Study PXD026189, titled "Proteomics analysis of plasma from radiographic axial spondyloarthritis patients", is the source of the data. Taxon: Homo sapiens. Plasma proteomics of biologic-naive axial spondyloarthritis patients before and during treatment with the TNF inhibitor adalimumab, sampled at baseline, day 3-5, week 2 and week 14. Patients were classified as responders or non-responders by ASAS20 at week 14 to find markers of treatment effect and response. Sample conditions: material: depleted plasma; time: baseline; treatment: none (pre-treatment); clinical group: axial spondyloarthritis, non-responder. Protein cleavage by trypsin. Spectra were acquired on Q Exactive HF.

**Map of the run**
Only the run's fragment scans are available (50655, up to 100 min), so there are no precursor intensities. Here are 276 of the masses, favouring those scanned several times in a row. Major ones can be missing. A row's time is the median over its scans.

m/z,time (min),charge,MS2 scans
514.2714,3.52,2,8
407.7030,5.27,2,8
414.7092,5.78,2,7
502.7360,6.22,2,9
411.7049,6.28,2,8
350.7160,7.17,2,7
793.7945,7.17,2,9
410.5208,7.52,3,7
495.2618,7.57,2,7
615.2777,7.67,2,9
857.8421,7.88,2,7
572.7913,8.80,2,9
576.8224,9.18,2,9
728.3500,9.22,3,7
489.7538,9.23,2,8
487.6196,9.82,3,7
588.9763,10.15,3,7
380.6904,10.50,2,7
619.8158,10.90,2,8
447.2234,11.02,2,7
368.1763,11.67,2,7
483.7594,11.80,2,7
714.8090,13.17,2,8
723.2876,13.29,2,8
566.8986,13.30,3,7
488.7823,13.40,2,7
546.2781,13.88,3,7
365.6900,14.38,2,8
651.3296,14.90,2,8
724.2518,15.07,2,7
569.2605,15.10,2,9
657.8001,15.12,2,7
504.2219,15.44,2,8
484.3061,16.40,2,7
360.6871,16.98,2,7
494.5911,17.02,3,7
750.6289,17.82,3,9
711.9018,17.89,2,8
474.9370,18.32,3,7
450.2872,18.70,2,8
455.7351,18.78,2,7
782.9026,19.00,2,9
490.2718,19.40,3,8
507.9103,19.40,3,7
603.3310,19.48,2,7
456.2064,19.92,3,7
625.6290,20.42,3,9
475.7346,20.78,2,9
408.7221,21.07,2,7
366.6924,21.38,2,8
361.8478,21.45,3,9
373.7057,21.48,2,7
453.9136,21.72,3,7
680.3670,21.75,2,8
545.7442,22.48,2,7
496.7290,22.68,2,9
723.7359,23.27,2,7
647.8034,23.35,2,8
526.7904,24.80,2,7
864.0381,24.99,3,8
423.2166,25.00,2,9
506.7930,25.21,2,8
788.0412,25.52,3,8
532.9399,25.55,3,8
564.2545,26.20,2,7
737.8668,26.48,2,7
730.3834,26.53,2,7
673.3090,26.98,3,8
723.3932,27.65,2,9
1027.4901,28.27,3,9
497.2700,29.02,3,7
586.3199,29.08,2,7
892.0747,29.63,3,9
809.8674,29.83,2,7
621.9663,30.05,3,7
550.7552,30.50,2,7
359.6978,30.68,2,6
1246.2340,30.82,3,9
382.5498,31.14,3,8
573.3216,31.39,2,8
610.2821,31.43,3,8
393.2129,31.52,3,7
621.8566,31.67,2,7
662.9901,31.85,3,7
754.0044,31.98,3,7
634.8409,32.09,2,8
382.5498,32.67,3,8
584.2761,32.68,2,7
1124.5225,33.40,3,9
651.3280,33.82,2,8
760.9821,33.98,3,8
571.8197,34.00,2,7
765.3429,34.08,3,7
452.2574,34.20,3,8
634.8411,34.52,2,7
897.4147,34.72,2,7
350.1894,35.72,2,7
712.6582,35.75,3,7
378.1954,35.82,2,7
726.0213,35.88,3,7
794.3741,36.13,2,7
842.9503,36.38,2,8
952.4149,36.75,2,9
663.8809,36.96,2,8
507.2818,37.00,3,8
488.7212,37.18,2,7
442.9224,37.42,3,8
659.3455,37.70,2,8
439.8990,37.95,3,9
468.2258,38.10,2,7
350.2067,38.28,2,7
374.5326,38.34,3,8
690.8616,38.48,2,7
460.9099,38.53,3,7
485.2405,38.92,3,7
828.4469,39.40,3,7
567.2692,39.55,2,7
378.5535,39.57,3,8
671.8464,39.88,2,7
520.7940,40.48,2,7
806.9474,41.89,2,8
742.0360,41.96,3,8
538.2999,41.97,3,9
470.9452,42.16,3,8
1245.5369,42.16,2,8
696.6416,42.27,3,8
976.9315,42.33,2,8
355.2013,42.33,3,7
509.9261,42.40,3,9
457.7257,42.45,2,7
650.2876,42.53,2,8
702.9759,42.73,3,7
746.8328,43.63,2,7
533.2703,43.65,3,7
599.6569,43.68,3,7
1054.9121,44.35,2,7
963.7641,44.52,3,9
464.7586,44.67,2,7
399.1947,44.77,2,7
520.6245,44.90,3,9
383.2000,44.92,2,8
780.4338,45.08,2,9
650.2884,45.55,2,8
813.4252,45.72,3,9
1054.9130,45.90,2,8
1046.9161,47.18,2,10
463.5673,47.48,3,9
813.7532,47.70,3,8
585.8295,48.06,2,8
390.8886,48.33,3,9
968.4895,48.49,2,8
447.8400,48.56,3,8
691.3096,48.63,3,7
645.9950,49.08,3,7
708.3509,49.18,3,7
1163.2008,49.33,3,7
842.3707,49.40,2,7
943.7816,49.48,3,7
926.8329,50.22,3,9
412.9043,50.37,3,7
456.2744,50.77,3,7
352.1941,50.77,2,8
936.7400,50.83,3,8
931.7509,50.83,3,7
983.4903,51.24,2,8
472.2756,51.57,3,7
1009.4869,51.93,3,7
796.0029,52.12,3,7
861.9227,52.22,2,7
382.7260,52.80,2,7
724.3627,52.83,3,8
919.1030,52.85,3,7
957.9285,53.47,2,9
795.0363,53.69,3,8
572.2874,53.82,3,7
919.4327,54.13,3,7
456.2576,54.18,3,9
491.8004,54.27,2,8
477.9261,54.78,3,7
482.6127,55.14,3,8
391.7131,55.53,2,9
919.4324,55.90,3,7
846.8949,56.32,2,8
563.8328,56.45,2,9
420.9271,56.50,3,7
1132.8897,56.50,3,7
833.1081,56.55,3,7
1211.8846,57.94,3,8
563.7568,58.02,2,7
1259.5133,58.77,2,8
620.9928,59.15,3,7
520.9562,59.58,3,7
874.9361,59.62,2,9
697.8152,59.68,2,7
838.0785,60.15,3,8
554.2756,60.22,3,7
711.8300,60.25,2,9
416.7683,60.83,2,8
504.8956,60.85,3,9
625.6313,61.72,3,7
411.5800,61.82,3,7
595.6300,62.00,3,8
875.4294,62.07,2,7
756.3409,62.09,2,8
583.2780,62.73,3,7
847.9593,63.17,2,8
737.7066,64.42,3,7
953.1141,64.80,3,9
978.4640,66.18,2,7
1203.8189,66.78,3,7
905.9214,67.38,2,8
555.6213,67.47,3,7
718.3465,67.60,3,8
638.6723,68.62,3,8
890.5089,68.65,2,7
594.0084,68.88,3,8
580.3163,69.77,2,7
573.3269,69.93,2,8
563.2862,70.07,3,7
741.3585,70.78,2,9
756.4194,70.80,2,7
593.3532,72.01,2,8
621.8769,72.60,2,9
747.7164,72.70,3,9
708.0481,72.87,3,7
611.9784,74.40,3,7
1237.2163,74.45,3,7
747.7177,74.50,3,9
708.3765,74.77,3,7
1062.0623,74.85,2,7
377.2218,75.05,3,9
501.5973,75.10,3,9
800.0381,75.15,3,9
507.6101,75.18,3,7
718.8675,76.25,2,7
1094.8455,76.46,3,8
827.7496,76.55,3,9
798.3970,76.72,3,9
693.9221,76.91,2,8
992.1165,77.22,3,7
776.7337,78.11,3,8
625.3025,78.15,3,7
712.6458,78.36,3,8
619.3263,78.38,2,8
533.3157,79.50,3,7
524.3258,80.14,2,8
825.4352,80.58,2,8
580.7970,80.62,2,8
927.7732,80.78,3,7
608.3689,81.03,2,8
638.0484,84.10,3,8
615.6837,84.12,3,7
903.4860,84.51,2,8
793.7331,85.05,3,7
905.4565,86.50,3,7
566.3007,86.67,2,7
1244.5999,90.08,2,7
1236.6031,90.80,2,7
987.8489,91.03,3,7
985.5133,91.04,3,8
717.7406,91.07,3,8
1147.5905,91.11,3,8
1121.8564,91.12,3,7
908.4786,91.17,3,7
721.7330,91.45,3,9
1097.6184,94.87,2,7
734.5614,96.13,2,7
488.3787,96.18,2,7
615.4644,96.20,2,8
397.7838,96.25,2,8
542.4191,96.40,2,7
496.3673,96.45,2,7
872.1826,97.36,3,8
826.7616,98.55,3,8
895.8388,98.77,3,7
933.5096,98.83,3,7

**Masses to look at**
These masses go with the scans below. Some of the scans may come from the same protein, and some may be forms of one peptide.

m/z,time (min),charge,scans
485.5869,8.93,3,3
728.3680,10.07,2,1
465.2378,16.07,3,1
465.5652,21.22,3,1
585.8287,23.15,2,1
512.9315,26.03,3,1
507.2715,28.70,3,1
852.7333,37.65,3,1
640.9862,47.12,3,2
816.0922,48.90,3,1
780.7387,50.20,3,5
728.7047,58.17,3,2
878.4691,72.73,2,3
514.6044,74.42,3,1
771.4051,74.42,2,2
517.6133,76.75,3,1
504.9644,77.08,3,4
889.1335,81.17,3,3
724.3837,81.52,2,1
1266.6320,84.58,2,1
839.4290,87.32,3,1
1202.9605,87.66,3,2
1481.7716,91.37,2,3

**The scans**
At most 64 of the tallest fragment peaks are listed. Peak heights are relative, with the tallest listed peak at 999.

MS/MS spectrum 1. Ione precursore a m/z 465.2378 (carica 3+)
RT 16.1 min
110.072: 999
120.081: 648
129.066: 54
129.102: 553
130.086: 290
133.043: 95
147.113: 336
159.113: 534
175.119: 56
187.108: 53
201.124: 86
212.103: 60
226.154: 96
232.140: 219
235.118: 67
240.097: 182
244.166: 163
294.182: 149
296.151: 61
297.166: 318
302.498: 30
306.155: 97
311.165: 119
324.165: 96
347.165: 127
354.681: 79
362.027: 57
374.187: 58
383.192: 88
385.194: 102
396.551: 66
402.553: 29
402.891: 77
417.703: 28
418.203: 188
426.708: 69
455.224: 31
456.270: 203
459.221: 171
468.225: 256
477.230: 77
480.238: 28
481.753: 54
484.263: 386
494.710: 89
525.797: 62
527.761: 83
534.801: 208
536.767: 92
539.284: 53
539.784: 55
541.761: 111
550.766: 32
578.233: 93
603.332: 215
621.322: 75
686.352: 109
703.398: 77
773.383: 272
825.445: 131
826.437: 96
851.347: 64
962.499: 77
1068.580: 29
ID: NRNVHSGSTFFK
P(correct): 0.99
Source protein: Inter-alpha-trypsin inhibitor heavy chain H4 (ITIH4, Q14624)
Ion assignments:
110.072	H immonium
120.081	F immonium
129.102	y1-18
484.263	b4
147.113	y1
130.086	y1-17
773.383	y7
468.225	b9-18(2+)
456.270	a4
294.182	y2
311.165	b5(2+)
541.761	b10-18(2+)
686.352	y6
385.194	b3
306.155	internal-VHS-18
324.165	internal-VHS
383.192	b7(2+)
354.681	b6(2+)
477.230	b9(2+)
621.322	b5
426.708	b8(2+)
374.187	b7-18(2+)
550.766	b10(2+)
417.703	b8-18(2+)

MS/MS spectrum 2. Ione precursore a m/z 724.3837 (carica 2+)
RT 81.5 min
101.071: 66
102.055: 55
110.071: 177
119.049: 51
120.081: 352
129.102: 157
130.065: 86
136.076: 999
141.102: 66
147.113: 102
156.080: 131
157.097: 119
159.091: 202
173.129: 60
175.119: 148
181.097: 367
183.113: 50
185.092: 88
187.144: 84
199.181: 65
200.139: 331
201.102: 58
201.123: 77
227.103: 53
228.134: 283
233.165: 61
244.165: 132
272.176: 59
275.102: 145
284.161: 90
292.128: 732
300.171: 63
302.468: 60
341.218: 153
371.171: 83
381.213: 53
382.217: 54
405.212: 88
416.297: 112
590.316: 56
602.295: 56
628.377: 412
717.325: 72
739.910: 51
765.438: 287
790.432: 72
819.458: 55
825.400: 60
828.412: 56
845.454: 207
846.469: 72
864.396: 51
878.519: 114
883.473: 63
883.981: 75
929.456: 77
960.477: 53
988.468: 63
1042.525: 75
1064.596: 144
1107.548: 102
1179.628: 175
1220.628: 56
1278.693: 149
ID: NLIFDPNNYLPK
P(correct): 0.99
Source protein: Apolipoprotein B-100 (APOB, P04114)
Ion assignments:
136.076	Y immonium
120.081	F immonium
200.139	a2
228.134	b2
845.454	y7
129.102	y1-18
341.218	b3
244.165	y2
1107.548	y9
147.113	y1
602.295	internal-PNNYL
1220.628	y10
960.477	y8

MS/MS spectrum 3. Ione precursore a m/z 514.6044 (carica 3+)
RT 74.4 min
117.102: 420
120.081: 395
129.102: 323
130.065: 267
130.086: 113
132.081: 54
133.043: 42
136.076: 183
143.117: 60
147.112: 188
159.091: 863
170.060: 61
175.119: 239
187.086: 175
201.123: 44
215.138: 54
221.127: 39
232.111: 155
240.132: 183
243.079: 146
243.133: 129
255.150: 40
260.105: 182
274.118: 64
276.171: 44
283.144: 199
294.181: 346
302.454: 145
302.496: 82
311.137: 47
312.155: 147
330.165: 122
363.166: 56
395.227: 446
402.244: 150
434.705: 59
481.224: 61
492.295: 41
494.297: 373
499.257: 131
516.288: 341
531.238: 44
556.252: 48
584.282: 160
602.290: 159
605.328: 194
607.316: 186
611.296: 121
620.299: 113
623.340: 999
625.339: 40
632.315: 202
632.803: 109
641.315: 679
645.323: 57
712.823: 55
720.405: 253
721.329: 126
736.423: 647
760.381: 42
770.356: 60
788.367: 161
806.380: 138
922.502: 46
ID: EKAGFSWIEVTFK
P(correct): 0.99
Source protein: Inter-alpha-trypsin inhibitor heavy chain H4 (ITIH4, Q14624)
Ion assignments:
623.340	y5
159.091	W immonium
736.423	y6
395.227	y3
120.081	F immonium
494.297	y4
294.181	y2
129.102	y1-18
605.328	y5-18
147.112	y1
607.316	y10(2+)
240.132	b2-18
788.367	b7-18
602.290	b6-18
312.155	b3-17
806.380	b7
243.133	internal-IE
330.165	internal-EVT
130.086	y1-17
620.299	b6
274.118	internal-SW
363.166	internal-AGFS
215.138	internal-IE-28
922.502	y7
276.171	y2-18
201.123	internal-VT

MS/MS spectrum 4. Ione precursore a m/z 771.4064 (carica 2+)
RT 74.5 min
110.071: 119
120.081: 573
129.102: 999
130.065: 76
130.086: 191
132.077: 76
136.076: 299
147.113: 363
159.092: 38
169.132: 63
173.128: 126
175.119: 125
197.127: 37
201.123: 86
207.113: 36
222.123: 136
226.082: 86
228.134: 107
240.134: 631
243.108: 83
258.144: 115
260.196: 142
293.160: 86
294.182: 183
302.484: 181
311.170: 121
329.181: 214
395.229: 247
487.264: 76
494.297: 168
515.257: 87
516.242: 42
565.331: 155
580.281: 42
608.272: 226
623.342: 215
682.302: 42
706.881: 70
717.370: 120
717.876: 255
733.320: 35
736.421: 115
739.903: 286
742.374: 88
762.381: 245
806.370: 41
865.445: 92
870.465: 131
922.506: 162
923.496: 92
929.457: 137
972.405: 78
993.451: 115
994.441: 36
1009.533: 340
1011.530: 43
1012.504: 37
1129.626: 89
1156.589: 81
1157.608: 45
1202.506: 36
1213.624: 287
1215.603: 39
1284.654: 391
The same neutral mass as scan 3, in a different charge state and at about the same time. Recurring here: that scan's y1, y2, y3, y4, y5, y6 and y7.
ID: EKAGFSWIEVTFK
P(correct): 0.99
Source protein: Inter-alpha-trypsin inhibitor heavy chain H4 (ITIH4, Q14624)
Ion assignments:
129.102	y1-18
240.134	b2-18
120.081	F immonium
1284.654	y11
147.113	y1
1009.533	y8
1213.624	y10
395.229	y3
623.342	y5
329.181	b3
130.086	y1-17
294.182	y2
494.297	y4
922.506	y7
173.128	internal-VT-28
311.170	b3-18
258.144	b2
736.421	y6
515.257	b5-18
201.123	internal-VT
1156.589	y9
706.881	y12(2+)
516.242	b5-17
159.092	W immonium

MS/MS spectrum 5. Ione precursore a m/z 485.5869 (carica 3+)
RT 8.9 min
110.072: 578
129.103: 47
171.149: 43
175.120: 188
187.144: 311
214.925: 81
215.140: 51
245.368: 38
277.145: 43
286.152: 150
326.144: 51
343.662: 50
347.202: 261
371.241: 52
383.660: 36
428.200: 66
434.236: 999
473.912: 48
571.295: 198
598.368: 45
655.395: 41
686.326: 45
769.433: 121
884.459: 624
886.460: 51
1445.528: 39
ID: TLRVQGNDHSATR
P(correct): 0.99
Source protein: Inter-alpha-trypsin inhibitor heavy chain H4 (ITIH4, Q14624)
Ion assignments:
434.236	y4
884.459	b8
110.072	H immonium
187.144	a2
347.202	y3
571.295	y5
175.120	y1
286.152	y5(2+)
769.433	b7
371.241	b3
215.140	b2
343.662	y6(2+)
598.368	b5
686.326	y6
277.145	y5-18(2+)
655.395	b6

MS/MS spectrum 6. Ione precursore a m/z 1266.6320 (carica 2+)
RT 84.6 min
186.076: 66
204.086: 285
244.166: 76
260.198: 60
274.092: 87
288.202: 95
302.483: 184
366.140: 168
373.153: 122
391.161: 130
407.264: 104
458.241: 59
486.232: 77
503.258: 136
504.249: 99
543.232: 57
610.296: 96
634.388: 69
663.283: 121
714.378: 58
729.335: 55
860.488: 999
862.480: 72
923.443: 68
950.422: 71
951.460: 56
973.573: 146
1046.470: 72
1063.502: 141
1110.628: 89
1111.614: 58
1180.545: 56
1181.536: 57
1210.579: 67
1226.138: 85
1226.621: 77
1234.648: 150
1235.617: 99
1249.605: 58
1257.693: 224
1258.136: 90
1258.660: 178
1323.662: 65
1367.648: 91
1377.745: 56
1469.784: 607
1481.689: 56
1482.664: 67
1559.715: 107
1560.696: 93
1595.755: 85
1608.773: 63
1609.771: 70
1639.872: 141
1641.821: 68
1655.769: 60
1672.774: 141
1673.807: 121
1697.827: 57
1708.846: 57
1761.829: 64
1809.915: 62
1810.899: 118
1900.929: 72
ID: EFNLQNM[Oxidation]GLPDFHIPENLFLK
P(correct): 0.99
Source protein: Apolipoprotein B-100 (APOB, P04114)
Ion assignments:
860.488	y7
1469.784	y12
1257.693	y10
973.573	y8
1672.774	b14
1063.502	b9
1639.872	y14
503.258	internal-FNLQ
391.161	b3
373.153	b3-18
1559.715	b13
407.264	y3
504.249	b4
610.296	internal-PDFHI
1258.136	p-17(2+)
1110.628	y9
486.232	b4-18
1900.929	y16
1046.470	b9-17
950.422	b8
1609.771	b14-64 iso1
634.388	y5
1608.773	b14-64
260.198	y2
1655.769	b14-17
714.378	internal-PENLFL

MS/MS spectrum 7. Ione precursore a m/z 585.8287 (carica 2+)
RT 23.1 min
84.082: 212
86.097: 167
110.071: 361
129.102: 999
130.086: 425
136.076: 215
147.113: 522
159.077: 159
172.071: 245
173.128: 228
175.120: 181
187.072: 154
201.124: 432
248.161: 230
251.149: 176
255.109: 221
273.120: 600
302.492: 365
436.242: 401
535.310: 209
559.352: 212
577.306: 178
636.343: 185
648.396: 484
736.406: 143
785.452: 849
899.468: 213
ID: GNTLHLVSTTK
P(correct): 0.99
Source protein: Apolipoprotein B-100 (APOB, P04114)
Ion assignments:
129.102	y1-18
785.452	y7
273.120	b3
147.113	y1
648.396	y6
130.086	y1-17
436.242	y4
110.071	H immonium
172.071	b2
248.161	y2
255.109	b3-18
84.082	K-17 immonium
535.310	y5
636.343	b6
251.149	internal-LH
86.097	L/I immonium

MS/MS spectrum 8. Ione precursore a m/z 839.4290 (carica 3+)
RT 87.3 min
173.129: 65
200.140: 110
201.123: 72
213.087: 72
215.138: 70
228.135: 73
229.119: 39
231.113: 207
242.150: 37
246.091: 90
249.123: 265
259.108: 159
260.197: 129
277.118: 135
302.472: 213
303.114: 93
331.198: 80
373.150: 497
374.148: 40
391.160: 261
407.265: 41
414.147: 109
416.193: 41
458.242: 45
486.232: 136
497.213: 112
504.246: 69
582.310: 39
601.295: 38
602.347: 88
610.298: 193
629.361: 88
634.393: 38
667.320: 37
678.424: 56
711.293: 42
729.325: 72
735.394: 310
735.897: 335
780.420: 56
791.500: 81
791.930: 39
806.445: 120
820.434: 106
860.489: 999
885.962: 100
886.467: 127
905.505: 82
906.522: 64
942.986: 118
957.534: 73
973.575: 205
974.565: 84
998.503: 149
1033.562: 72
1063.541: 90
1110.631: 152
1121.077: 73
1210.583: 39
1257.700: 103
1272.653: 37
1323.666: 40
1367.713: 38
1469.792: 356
Compared with scan 6, the neutral mass is about 15.98 Da lighter. Recurring here: scan 6's y2, y3, y5, y7, y8, y9, y10 and y12.
ID: EFNLQNMGLPDFHIPENLFLK
P(correct): 0.99
Source protein: Apolipoprotein B-100 (APOB, P04114)
Ion assignments:
860.489	y7
373.150	b3-18
1469.792	y12
735.897	y12(2+) iso1
735.394	y12(2+)
249.123	a2
391.160	b3
973.575	y8
610.298	internal-PDFHI
259.108	b2-18
1110.631	y9
998.503	y17-17(2+)
486.232	b4-18
277.118	b2
260.197	y2
886.467	y15(2+) iso1
942.986	y16(2+)
497.213	internal-PDFH
200.140	internal-NL-28
1257.700	y10
885.962	y15(2+)
303.114	internal-NMG
246.091	internal-NM
228.135	internal-NL
729.325	b6-17
213.087	internal-PD
504.246	b4
416.193	internal-NMGL
407.265	y3
374.148	internal-QNM
791.930	y13(2+)
634.393	y5
601.295	internal-PENLF
242.150	internal-LQ

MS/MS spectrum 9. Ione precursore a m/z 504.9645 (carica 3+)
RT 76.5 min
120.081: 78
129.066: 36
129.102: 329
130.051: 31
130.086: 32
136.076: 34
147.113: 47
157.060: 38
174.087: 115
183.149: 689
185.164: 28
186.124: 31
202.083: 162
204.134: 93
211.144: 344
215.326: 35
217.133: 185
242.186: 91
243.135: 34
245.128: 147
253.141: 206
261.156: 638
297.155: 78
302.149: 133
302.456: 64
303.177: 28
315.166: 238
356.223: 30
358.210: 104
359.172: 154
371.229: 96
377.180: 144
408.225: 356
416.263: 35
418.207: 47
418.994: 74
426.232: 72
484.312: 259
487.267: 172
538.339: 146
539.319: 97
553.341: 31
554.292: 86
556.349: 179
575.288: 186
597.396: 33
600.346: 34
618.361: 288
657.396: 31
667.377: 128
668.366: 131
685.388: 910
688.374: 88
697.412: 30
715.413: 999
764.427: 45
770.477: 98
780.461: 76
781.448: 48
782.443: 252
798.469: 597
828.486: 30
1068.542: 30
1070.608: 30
ID: NSLKIEIPLPFGGK
P(correct): 0.99
Source protein: Apolipoprotein B-100 (APOB, P04114)
Ion assignments:
715.413	y7
685.388	b6
183.149	internal-IP-28
261.156	y3
798.469	b7
408.225	y4
211.144	internal-IP
129.102	y1-18
618.361	y6
484.312	internal-LKIE
315.166	b3
253.141	y5(2+)
217.133	internal-PF-28
556.349	b5
202.083	b2
359.172	internal-PFGG
245.128	internal-PF
538.339	b5-18
302.149	internal-PFG
668.366	b6-17
667.377	b6-18
174.087	a2
358.210	y7(2+)
770.477	a7
539.319	b5-17
371.229	internal-KIE
204.134	y2
242.186	internal-LK
120.081	F immonium
297.155	b3-18
780.461	b7-18
426.232	b4-17
781.448	b7-17
147.113	y1
243.135	internal-IE
130.086	y1-17
657.396	a6
186.124	y2-18
553.341	b10(2+)

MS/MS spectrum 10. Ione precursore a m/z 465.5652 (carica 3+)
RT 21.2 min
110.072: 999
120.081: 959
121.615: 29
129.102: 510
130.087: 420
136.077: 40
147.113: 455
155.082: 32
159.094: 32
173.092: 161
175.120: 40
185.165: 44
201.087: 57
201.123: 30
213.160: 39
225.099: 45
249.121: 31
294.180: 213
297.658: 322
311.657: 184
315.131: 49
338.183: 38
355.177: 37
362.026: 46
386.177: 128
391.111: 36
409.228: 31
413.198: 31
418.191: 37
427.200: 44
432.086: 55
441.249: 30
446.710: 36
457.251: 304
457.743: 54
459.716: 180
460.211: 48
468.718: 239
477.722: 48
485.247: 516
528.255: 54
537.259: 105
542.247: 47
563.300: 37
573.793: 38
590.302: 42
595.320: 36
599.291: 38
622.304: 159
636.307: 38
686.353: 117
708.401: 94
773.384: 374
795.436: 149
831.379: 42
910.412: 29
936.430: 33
Compared with scan 1, this peptide measures about 0.98 Da heavier. Recurring here: scan 1's y1, y2, y6 and y7. Shifted by that mass, divided by the ion's charge: that scan's b3 to 386.177, b4 to 485.247, b5 to 622.304, b5(2+) to 311.657, b6(2+) to 355.177.
ID: NRN[Deamidated]VHSGSTFFK
P(correct): 0.55
Other possibilities: N[Deamidated]RNVHSGSTFFK 0.40
The site of the modification is ambiguous.
Source protein: Inter-alpha-trypsin inhibitor heavy chain H4 (ITIH4, Q14624)
Ion assignments, assuming the first:
110.072	H immonium
120.081	F immonium
485.247	b4
129.102	y1-18
147.113	y1
130.087	y1-17
773.384	y7
457.251	a4
468.718	b9-18(2+)
294.180	y2
311.657	b5(2+)
622.304	b5
386.177	b3
686.353	y6
477.722	b9(2+)
542.247	b10-18(2+)
225.099	internal-HS
427.200	b8(2+)
136.077	b2(2+)
355.177	b6(2+)
418.191	b8-18(2+)
936.430	b9-18
441.249	y3

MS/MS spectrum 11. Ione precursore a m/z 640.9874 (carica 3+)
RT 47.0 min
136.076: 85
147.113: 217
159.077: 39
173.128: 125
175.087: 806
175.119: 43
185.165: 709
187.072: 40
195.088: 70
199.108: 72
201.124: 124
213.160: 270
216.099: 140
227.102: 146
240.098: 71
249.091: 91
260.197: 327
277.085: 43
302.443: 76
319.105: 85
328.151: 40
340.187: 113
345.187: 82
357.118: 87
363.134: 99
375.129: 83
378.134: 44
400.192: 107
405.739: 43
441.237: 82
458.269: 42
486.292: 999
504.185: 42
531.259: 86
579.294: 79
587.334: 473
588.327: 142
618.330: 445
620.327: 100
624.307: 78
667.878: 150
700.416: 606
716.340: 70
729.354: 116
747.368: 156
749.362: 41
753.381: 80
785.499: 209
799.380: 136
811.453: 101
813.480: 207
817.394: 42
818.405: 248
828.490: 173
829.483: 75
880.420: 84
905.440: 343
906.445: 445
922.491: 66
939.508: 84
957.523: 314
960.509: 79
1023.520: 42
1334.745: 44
ID: VIGNM[Oxidation]GQTM[Oxidation]EQLTPELK
P(correct): 0.99
Source protein: Apolipoprotein B-100 (APOB, P04114)
Ion assignments:
486.292	y4
185.165	a2
587.334	y5
260.197	y2
957.523	y8
213.160	b2
147.113	y1
828.490	y7
227.102	internal-PE
799.380	b8-18
340.187	internal-PEL
811.453	y7-17
249.091	internal-TM[Oxidation]
531.259	b5
319.105	internal-GNM[Oxidation]
939.508	y8-18
441.237	internal-LTPE
199.108	internal-TP
716.340	b7
378.134	internal-TM[Oxidation]E
277.085	internal-M[Oxidation]E
405.739	y7-18(2+)
817.394	b8
328.151	internal-TPE

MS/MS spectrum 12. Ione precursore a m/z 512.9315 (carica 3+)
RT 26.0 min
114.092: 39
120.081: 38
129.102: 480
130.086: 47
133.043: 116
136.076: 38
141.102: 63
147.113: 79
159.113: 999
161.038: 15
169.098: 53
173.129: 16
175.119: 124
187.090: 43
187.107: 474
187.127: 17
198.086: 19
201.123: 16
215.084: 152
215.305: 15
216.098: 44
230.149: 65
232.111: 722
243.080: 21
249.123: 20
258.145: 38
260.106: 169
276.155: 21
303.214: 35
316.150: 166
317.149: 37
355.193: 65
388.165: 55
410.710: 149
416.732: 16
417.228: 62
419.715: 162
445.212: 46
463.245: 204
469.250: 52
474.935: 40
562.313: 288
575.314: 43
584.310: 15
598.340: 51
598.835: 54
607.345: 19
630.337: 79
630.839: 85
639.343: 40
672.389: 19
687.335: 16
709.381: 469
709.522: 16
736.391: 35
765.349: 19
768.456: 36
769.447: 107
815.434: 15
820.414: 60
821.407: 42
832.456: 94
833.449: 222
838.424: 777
ID: C[Carbamidomethyl]VQSTKPSLM[Oxidation]IQ[Deamidated]K
P(correct): 0.80
Other possibilities: another sequence or form 0.20
Source protein: Apolipoprotein B-100 (APOB, P04114), if the peptide is right
Ion assignments:
232.111	a2
129.102	y1-18
833.449	y7
260.106	b2
133.043	a1
769.447	y7-64
630.839	y11-18(2+) iso1
147.113	y1
630.337	y11-18(2+)
417.228	y7(2+)
388.165	b3
130.086	y1-17
445.212	internal-PSLM[Oxidation]
575.314	y10(2+)
639.343	y11(2+)
258.145	y2-18
736.391	y6
276.155	y2
672.389	y6-64
607.345	y11-64(2+)
687.335	internal-PSLM[Oxidation]IQ[Deamidated]
815.434	y7-18

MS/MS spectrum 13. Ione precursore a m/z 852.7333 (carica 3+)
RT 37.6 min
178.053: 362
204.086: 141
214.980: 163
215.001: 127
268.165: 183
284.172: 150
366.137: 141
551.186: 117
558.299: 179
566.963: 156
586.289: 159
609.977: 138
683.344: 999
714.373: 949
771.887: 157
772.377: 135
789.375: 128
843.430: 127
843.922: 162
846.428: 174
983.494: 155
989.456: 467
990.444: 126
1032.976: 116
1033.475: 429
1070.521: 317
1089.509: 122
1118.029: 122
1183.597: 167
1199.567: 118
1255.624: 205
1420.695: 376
ID: GTYGLSC[Trioxidation]QRDPNTGRLNGESNLR
P(correct): 0.40
Other possibilities: another sequence or form 0.60
Source protein: Apolipoprotein B-100 (APOB, P04114), if the peptide is right
Ion assignments:
714.373	y13(2+)
989.456	y17(2+)
558.299	y10(2+)
771.887	y14(2+)
789.375	y7
1089.509	y19(2+)
1118.029	y20(2+)
1199.567	y21(2+)
551.186	internal-C[Trioxidation]QRD
1032.976	y18(2+)

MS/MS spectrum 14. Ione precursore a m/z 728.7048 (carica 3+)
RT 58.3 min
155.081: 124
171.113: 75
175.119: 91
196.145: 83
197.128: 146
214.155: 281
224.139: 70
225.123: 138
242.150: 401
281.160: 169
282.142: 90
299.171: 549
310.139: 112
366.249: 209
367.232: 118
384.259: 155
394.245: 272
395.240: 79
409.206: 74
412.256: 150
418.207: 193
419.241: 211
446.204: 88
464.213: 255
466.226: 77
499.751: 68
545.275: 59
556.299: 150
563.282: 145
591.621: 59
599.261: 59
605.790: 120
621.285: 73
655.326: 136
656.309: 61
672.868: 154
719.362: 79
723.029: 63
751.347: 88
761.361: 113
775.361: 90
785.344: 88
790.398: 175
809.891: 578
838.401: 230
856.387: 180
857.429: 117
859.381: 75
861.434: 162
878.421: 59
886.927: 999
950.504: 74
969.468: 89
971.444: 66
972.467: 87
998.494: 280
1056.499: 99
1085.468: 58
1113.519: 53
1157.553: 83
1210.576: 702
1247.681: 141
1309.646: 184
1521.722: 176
ID: QLGLPGPPDVPDHAAYHPFR
P(correct): 0.99
Source protein: Inter-alpha-trypsin inhibitor heavy chain H4 (ITIH4, Q14624)
Ion assignments:
886.927	y16(2+)
1210.576	y10
809.891	y14(2+)
299.171	b3
242.150	b2
214.155	a2
998.494	y8
394.245	b4-18
464.213	internal-PGPPD
838.401	y15(2+)
419.241	y3
1309.646	y11
1521.722	y13
790.398	y6
281.160	b3-18
861.434	y7
384.259	a4
412.256	b4
556.299	y4
197.128	internal-VP
563.282	internal-PGPPDV
225.123	b2-17
655.326	y11(2+)
155.081	internal-PG
605.790	y10(2+)
761.361	y13(2+)
310.139	internal-PPD
175.119	y1
282.142	b3-17
719.362	y5
171.113	internal-LG
409.206	internal-PPDV
621.285	internal-PPDVPD
224.139	b2-18
499.751	y8(2+)
723.029	p-17(3+)
878.421	y16-17(2+)
1113.519	y9
Probably co-isolated: KC[Carbamidomethyl]YFPYLENGYNQNYGR, charge 3, m/z 729.33; its peaks: b4 599.261, y6 751.347, b6 859.381, b7 972.467, y9 1085.468

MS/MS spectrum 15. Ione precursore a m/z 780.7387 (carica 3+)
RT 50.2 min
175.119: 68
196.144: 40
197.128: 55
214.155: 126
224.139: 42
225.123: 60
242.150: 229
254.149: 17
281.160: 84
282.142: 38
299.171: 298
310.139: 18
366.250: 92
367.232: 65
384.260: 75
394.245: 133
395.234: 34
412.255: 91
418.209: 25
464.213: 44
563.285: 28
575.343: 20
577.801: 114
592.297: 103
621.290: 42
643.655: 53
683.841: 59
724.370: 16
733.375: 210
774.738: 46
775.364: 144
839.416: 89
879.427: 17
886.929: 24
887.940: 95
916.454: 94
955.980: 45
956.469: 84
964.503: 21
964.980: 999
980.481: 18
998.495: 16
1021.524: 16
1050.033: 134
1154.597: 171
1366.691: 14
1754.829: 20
Compared with scan 14, the neutral mass is about 156.10 Da heavier. The peaks in common include scan 14's b2, b3, b4 and y1. Shifted by that mass, divided by the ion's charge: that scan's y3 to 575.343 (y4 here), y8 to 1154.597 (y9 here), y8(2+) to 577.801 (y9(2+) here), y10(2+) to 683.841 (y11(2+) here), y13(2+) to 839.416 (y14(2+) here).
ID: QLGLPGPPDVPDHAAYHPFRR
P(correct): 0.99
Source protein: Inter-alpha-trypsin inhibitor heavy chain H4 (ITIH4, Q14624)
Ion assignments:
964.980	y17(2+)
299.171	b3
242.150	b2
733.375	b15(2+)
1154.597	y9
1050.033	y19(2+)
394.245	b4-18
214.155	a2
577.801	y9(2+)
887.940	y15(2+)
916.454	y16(2+)
412.255	b4
839.416	y14(2+)
281.160	b3-18
956.469	y17-17(2+)
384.260	a4
175.119	y1
225.123	b2-17
683.841	y11(2+)
197.128	internal-VP
774.738	p-18(3+)
955.980	y17-18(2+)
464.213	internal-PGPPD
621.290	internal-PPDVPD
224.139	b2-18
282.142	b3-17
563.285	internal-PGPPDV
575.343	y4
310.139	internal-PPD
879.427	y15-17(2+)
1021.524	y18(2+)
724.370	b15-18(2+)

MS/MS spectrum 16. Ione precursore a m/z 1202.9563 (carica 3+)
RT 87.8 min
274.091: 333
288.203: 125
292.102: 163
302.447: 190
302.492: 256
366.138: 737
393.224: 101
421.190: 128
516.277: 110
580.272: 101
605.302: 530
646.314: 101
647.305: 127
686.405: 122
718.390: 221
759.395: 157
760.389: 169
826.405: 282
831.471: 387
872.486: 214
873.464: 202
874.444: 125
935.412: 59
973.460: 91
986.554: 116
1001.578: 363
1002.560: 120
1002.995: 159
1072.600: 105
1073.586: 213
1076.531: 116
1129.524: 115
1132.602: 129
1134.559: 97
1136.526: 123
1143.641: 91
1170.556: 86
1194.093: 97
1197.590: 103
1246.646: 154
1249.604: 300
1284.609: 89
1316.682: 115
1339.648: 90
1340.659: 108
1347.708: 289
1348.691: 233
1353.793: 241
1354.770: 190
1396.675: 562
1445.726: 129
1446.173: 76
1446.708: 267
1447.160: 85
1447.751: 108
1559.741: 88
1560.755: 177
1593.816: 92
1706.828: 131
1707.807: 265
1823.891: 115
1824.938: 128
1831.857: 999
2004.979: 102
ID: LEVAN[Deamidated]M[Oxidation]QAELVAKPSVSVEFVTNMGIIIPDFAR selected as M+1
P(correct): 0.65
Other possibilities: LEVANM[Oxidation]Q[Deamidated]AELVAKPSVSVEFVTNMGIIIPDFAR selected as M+1 0.15; another sequence or form 0.20
Source protein: Apolipoprotein B-100 (APOB, P04114), if the peptide is right
Ion assignments, assuming the first:
605.302	y5
831.471	y7
1001.578	y9
1347.708	y12
718.390	y6
1246.646	y11
1132.602	y10
1197.590	b11-18
393.224	y3

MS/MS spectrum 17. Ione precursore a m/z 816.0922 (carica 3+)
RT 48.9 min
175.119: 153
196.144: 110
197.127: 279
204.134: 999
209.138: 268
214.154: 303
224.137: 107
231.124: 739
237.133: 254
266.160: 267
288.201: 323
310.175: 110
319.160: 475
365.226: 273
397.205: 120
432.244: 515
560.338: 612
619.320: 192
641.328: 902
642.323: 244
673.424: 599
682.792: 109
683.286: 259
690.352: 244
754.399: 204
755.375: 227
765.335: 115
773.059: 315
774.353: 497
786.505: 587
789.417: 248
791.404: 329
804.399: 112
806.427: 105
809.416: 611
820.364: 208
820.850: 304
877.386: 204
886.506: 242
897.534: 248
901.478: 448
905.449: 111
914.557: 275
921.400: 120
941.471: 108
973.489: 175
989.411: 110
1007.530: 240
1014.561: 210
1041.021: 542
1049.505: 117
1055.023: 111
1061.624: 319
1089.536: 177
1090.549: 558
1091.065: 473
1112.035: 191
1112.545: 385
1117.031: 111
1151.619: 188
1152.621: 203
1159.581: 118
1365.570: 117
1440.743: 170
ID: KHVAEAIC[Carbamidomethyl]KEQHLFLPFSYK selected as M+1
P(correct): 0.55
Other possibilities: KHVAEAIC[Carbamidomethyl]KEQ[Deamidated]HLFLPFSYK 0.30; another sequence or form 0.15
Either deamidation, or the instrument picked a heavier isotope.
Source protein: Apolipoprotein B-100 (APOB, P04114)
Ion assignments, assuming the first:
641.328	y5
1090.549	y18(2+)
1041.021	y17(2+)
901.478	y7
773.059	y19(3+)
365.226	b3
266.160	b2
1014.561	y8
754.399	y6
1152.621	y9 iso1
619.320	b6-17
1151.619	y9
397.205	y3
310.175	y2

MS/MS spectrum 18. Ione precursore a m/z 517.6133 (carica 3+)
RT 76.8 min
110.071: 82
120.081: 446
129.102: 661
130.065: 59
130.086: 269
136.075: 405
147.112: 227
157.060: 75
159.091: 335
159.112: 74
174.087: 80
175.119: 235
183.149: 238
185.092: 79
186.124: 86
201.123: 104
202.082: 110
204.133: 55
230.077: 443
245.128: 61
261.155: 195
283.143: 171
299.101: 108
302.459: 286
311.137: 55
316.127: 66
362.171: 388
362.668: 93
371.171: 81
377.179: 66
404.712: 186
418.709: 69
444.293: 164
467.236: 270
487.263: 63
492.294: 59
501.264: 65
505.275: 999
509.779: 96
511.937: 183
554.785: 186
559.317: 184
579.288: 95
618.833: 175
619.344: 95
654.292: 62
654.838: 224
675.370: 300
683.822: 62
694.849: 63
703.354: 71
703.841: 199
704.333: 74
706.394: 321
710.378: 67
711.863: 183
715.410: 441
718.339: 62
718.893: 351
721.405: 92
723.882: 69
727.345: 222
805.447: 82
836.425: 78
Against scan 9, the neutral mass is about 37.95 Da heavier. Shared peaks include that scan's b2, y1, y2, y3 and y7. Moved by the same mass: that scan's b7 to 836.425.
ID: NSLKIEIPLPFGGK, carrying a calcium ion in place of two protons (+37.947 Da) at an undetermined site
P(correct): 0.90
Source protein: Apolipoprotein B-100 (APOB, P04114)
Ion assignments:
505.275	y5
129.102	y1-18
120.081	F immonium
715.410	y7
362.171	b6(2+)
718.893	y13(2+)
675.370	y12(2+)
467.236	b8(2+)
130.086	y1-17
147.112	y1
261.155	y3
554.785	y10(2+)
511.937	p-17(3+)
618.833	y11(2+)
202.082	b2
201.123	internal-SL
186.124	y2-18
174.087	a2
836.425	b7
418.709	b7(2+)
710.378	y13-17(2+)
245.128	internal-PF
204.133	y2

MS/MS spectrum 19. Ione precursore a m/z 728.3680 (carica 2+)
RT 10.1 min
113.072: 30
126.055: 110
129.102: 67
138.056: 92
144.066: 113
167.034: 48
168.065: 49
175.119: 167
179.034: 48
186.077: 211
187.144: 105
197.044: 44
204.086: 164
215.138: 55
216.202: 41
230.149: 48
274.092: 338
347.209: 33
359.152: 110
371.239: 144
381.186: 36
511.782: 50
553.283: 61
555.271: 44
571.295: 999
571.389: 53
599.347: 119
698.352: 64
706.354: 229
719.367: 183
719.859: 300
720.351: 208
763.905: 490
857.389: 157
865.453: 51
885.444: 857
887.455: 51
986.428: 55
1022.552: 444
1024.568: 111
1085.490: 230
Against scan 5, the neutral mass is about 0.98 Da heavier. Shared peaks include scan 5's b2, b3, y1, y3 and y5. Shifted by that mass: that scan's b5 to 599.347, b8 to 885.444.
ID: TLRVQ[Deamidated]GNDHSATR
P(correct): 0.99
Source protein: Inter-alpha-trypsin inhibitor heavy chain H4 (ITIH4, Q14624)
Ion assignments:
571.295	y5
885.444	b8
719.859	p-17(2+)
1085.490	y10
719.367	p-18(2+)
175.119	y1
857.389	y8
371.239	b3
599.347	b5
187.144	a2
553.283	y5-18
986.428	y9
215.138	b2
555.271	b10(2+)
347.209	y3

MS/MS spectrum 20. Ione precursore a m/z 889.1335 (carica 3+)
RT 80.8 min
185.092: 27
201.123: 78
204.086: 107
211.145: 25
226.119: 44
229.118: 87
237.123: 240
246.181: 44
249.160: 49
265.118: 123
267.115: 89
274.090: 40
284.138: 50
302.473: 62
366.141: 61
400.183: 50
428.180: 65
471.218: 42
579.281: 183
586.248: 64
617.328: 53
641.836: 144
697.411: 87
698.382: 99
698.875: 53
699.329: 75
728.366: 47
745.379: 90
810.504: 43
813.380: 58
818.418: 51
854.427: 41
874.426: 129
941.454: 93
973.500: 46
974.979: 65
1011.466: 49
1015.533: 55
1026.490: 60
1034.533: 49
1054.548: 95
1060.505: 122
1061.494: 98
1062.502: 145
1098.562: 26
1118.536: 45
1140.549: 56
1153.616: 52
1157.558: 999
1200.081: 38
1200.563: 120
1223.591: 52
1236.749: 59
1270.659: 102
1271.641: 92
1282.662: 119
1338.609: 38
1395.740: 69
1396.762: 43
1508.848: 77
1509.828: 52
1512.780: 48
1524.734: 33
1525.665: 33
ID: SPSQADINKIVQ[Deamidated]ILPWEQNEQVK
P(correct): 0.99
Source protein: Apolipoprotein B-100 (APOB, P04114)
Ion assignments:
1157.558	y9
579.281	y9(2+)
641.836	b12(2+)
874.426	y7
1060.505	y8
1282.662	b12
1270.659	y10
698.382	b13(2+)
1054.548	b10
941.454	b9
745.379	y6
229.118	internal-DI
201.123	internal-DI-28
1508.848	b14
699.329	b7
1395.740	b13
586.248	b6
813.380	b8
1140.549	y9-17
617.328	y5
1153.616	b11
284.138	internal-PW
400.183	b4
1512.780	y12
728.366	y6-17
246.181	y2
471.218	b5
185.092	b2
211.145	internal-LP

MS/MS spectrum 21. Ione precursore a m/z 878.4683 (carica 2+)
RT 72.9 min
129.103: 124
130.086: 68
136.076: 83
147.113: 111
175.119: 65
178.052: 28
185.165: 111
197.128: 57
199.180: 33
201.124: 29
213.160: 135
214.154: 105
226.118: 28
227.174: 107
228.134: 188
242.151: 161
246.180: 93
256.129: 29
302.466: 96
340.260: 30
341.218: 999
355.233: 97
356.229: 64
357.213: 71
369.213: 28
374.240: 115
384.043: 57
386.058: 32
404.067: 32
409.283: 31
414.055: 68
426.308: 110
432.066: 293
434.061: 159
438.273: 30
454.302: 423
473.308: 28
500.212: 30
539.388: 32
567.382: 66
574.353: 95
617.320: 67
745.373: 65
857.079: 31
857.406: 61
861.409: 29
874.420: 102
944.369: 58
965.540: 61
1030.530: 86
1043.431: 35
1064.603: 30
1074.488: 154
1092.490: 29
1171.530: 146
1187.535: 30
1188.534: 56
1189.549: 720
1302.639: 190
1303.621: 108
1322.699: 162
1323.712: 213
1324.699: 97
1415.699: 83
Compared with scan 20, this peptide measures about 909.46 Da lighter. The peaks in common include scan 20's y2, y5, y6 and y7.
ID: IVQILPW[Dioxidation]EQNEQVK
P(correct): 0.90
Source protein: Apolipoprotein B-100 (APOB, P04114)
Ion assignments:
341.218	b3
1189.549	y9
454.302	b4
1302.639	y10
228.134	internal-VQ
242.151	internal-QI
1074.488	y8-18
1171.530	y9-18
213.160	b2
129.103	y1-18
374.240	y3
147.113	y1
185.165	a2
426.308	a4
227.174	internal-IL
214.154	internal-QI-28
874.420	y7
355.233	internal-QIL
246.180	y2
1415.699	y11
357.213	y3-17
130.086	y1-17
617.320	y5
567.382	b5
745.373	y6
356.229	y3-18
857.406	y7-17
199.180	internal-IL-28
539.388	a5
500.212	internal-QNEQ
1092.490	y8

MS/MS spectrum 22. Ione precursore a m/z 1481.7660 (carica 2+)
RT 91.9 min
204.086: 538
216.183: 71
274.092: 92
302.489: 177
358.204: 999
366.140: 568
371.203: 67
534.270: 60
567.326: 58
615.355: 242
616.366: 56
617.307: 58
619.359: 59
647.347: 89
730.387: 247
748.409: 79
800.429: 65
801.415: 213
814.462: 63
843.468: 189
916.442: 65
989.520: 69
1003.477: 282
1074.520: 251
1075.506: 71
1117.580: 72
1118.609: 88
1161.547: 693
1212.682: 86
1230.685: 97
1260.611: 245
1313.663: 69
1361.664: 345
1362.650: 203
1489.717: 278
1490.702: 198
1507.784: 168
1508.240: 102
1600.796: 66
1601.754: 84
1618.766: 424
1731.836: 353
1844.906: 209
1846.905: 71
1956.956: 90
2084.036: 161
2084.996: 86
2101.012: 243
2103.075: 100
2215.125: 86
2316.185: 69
ID: LWAYLTIQQLLEQTVSASDADQQALR selected as M+1
P(correct): 0.90
Source protein: Inter-alpha-trypsin inhibitor heavy chain H4 (ITIH4, Q14624)
Ion assignments:
1161.547	y11
1618.766	y15
1731.836	y16
1361.664	y13
1003.477	y9
1489.717	y14
1074.520	y10
730.387	y6
1260.611	y12
2101.012	y19
615.355	y5
801.415	y7
1844.906	y17
843.468	b7-18
2084.036	y19-17
1230.685	b10
647.347	b5
1212.682	b10-18
2215.125	b20-17
1601.754	y15-17
748.409	b6
371.203	b3
916.442	y8
534.270	b4
619.359	a5

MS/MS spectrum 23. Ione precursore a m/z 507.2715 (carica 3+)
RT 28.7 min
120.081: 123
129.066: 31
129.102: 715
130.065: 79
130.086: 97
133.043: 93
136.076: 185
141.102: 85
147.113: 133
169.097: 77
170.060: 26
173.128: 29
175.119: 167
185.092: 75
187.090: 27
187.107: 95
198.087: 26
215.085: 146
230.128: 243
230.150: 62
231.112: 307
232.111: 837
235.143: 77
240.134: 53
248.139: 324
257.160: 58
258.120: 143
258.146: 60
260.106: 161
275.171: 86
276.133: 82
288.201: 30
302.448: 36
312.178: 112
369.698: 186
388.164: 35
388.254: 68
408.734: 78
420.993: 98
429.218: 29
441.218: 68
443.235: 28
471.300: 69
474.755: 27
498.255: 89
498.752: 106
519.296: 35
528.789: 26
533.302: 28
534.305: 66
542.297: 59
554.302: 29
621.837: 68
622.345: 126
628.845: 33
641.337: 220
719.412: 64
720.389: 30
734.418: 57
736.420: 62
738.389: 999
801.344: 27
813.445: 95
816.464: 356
ID: C[Carbamidomethyl]VQSTKPSLMIQK
P(correct): 0.99
Source protein: Apolipoprotein B-100 (APOB, P04114)
Ion assignments:
232.111	a2
129.102	y1-18
816.464	y7
260.106	b2
147.113	y1
622.345	y11-17(2+)
130.086	y1-17
133.043	a1
275.171	y2
408.734	y7(2+)
388.254	y3
719.412	y6
258.146	y2-17
542.297	internal-PSLMI
257.160	y2-18
519.296	y4
388.164	b3
429.218	internal-PSLM

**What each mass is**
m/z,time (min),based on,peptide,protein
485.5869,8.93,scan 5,TLRVQGNDHSATR,ITIH4
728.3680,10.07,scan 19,TLRVQ[Deamidated]GNDHSATR,ITIH4
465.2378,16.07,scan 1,NRNVHSGSTFFK,ITIH4
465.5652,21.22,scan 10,NRN[Deamidated]VHSGSTFFK (site uncertain),ITIH4
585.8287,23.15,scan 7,GNTLHLVSTTK,APOB
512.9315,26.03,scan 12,C[Carbamidomethyl]VQSTKPSLM[Oxidation]IQ[Deamidated]K (uncertain),"APOB, if the peptide is right"
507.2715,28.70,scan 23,C[Carbamidomethyl]VQSTKPSLMIQK,APOB
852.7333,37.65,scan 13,GTYGLSC[Trioxidation]QRDPNTGRLNGESNLR (only a guess),"APOB, if the peptide is right"
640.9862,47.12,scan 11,VIGNM[Oxidation]GQTM[Oxidation]EQLTPELK,APOB
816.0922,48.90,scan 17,KHVAEAIC[Carbamidomethyl]KEQHLFLPFSYK selected as M+1 (uncertain),APOB
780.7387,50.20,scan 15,QLGLPGPPDVPDHAAYHPFRR,ITIH4
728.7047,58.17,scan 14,QLGLPGPPDVPDHAAYHPFR,ITIH4
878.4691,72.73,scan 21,IVQILPW[Dioxidation]EQNEQVK,APOB
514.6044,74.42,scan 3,EKAGFSWIEVTFK,ITIH4
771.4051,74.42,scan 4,EKAGFSWIEVTFK,ITIH4
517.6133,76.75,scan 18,NSLKIEIPLPFGGK with a calcium ion in place of two protons (+37.947 Da); the site is not settled,APOB
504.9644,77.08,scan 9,NSLKIEIPLPFGGK,APOB
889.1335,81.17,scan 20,SPSQADINKIVQ[Deamidated]ILPWEQNEQVK,APOB
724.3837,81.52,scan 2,NLIFDPNNYLPK,APOB
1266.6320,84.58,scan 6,EFNLQNM[Oxidation]GLPDFHIPENLFLK,APOB
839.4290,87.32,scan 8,EFNLQNMGLPDFHIPENLFLK,APOB
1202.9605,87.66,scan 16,LEVAN[Deamidated]M[Oxidation]QAELVAKPSVSVEFVTNMGIIIPDFAR selected as M+1 (uncertain),"APOB, if the peptide is right"
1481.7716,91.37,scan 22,LWAYLTIQQLLEQTVSASDADQQALR selected as M+1,ITIH4

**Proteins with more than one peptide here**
- Scans 1, 3, 4, 5, 10, 14, 15, 19 and 22: 6 peptides of Inter-alpha-trypsin inhibitor heavy chain H4 (ITIH4, Q14624). These scans cover residues 547-572, 615-626, 669-689, 776-788 and 896-908 of its 930 residues.
- Scans 2, 6, 7, 8, 9, 11, 17, 18, 20, 21 and 23: 9 peptides of Apolipoprotein B-100 (APOB, P04114). These scans cover residues 254-273, 491-507, 513-525, 568-590, 658-669, 939-949, 1260-1280 and 1292-1305 of its 4563 residues. Scans 12, 13 and 16 may belong here too.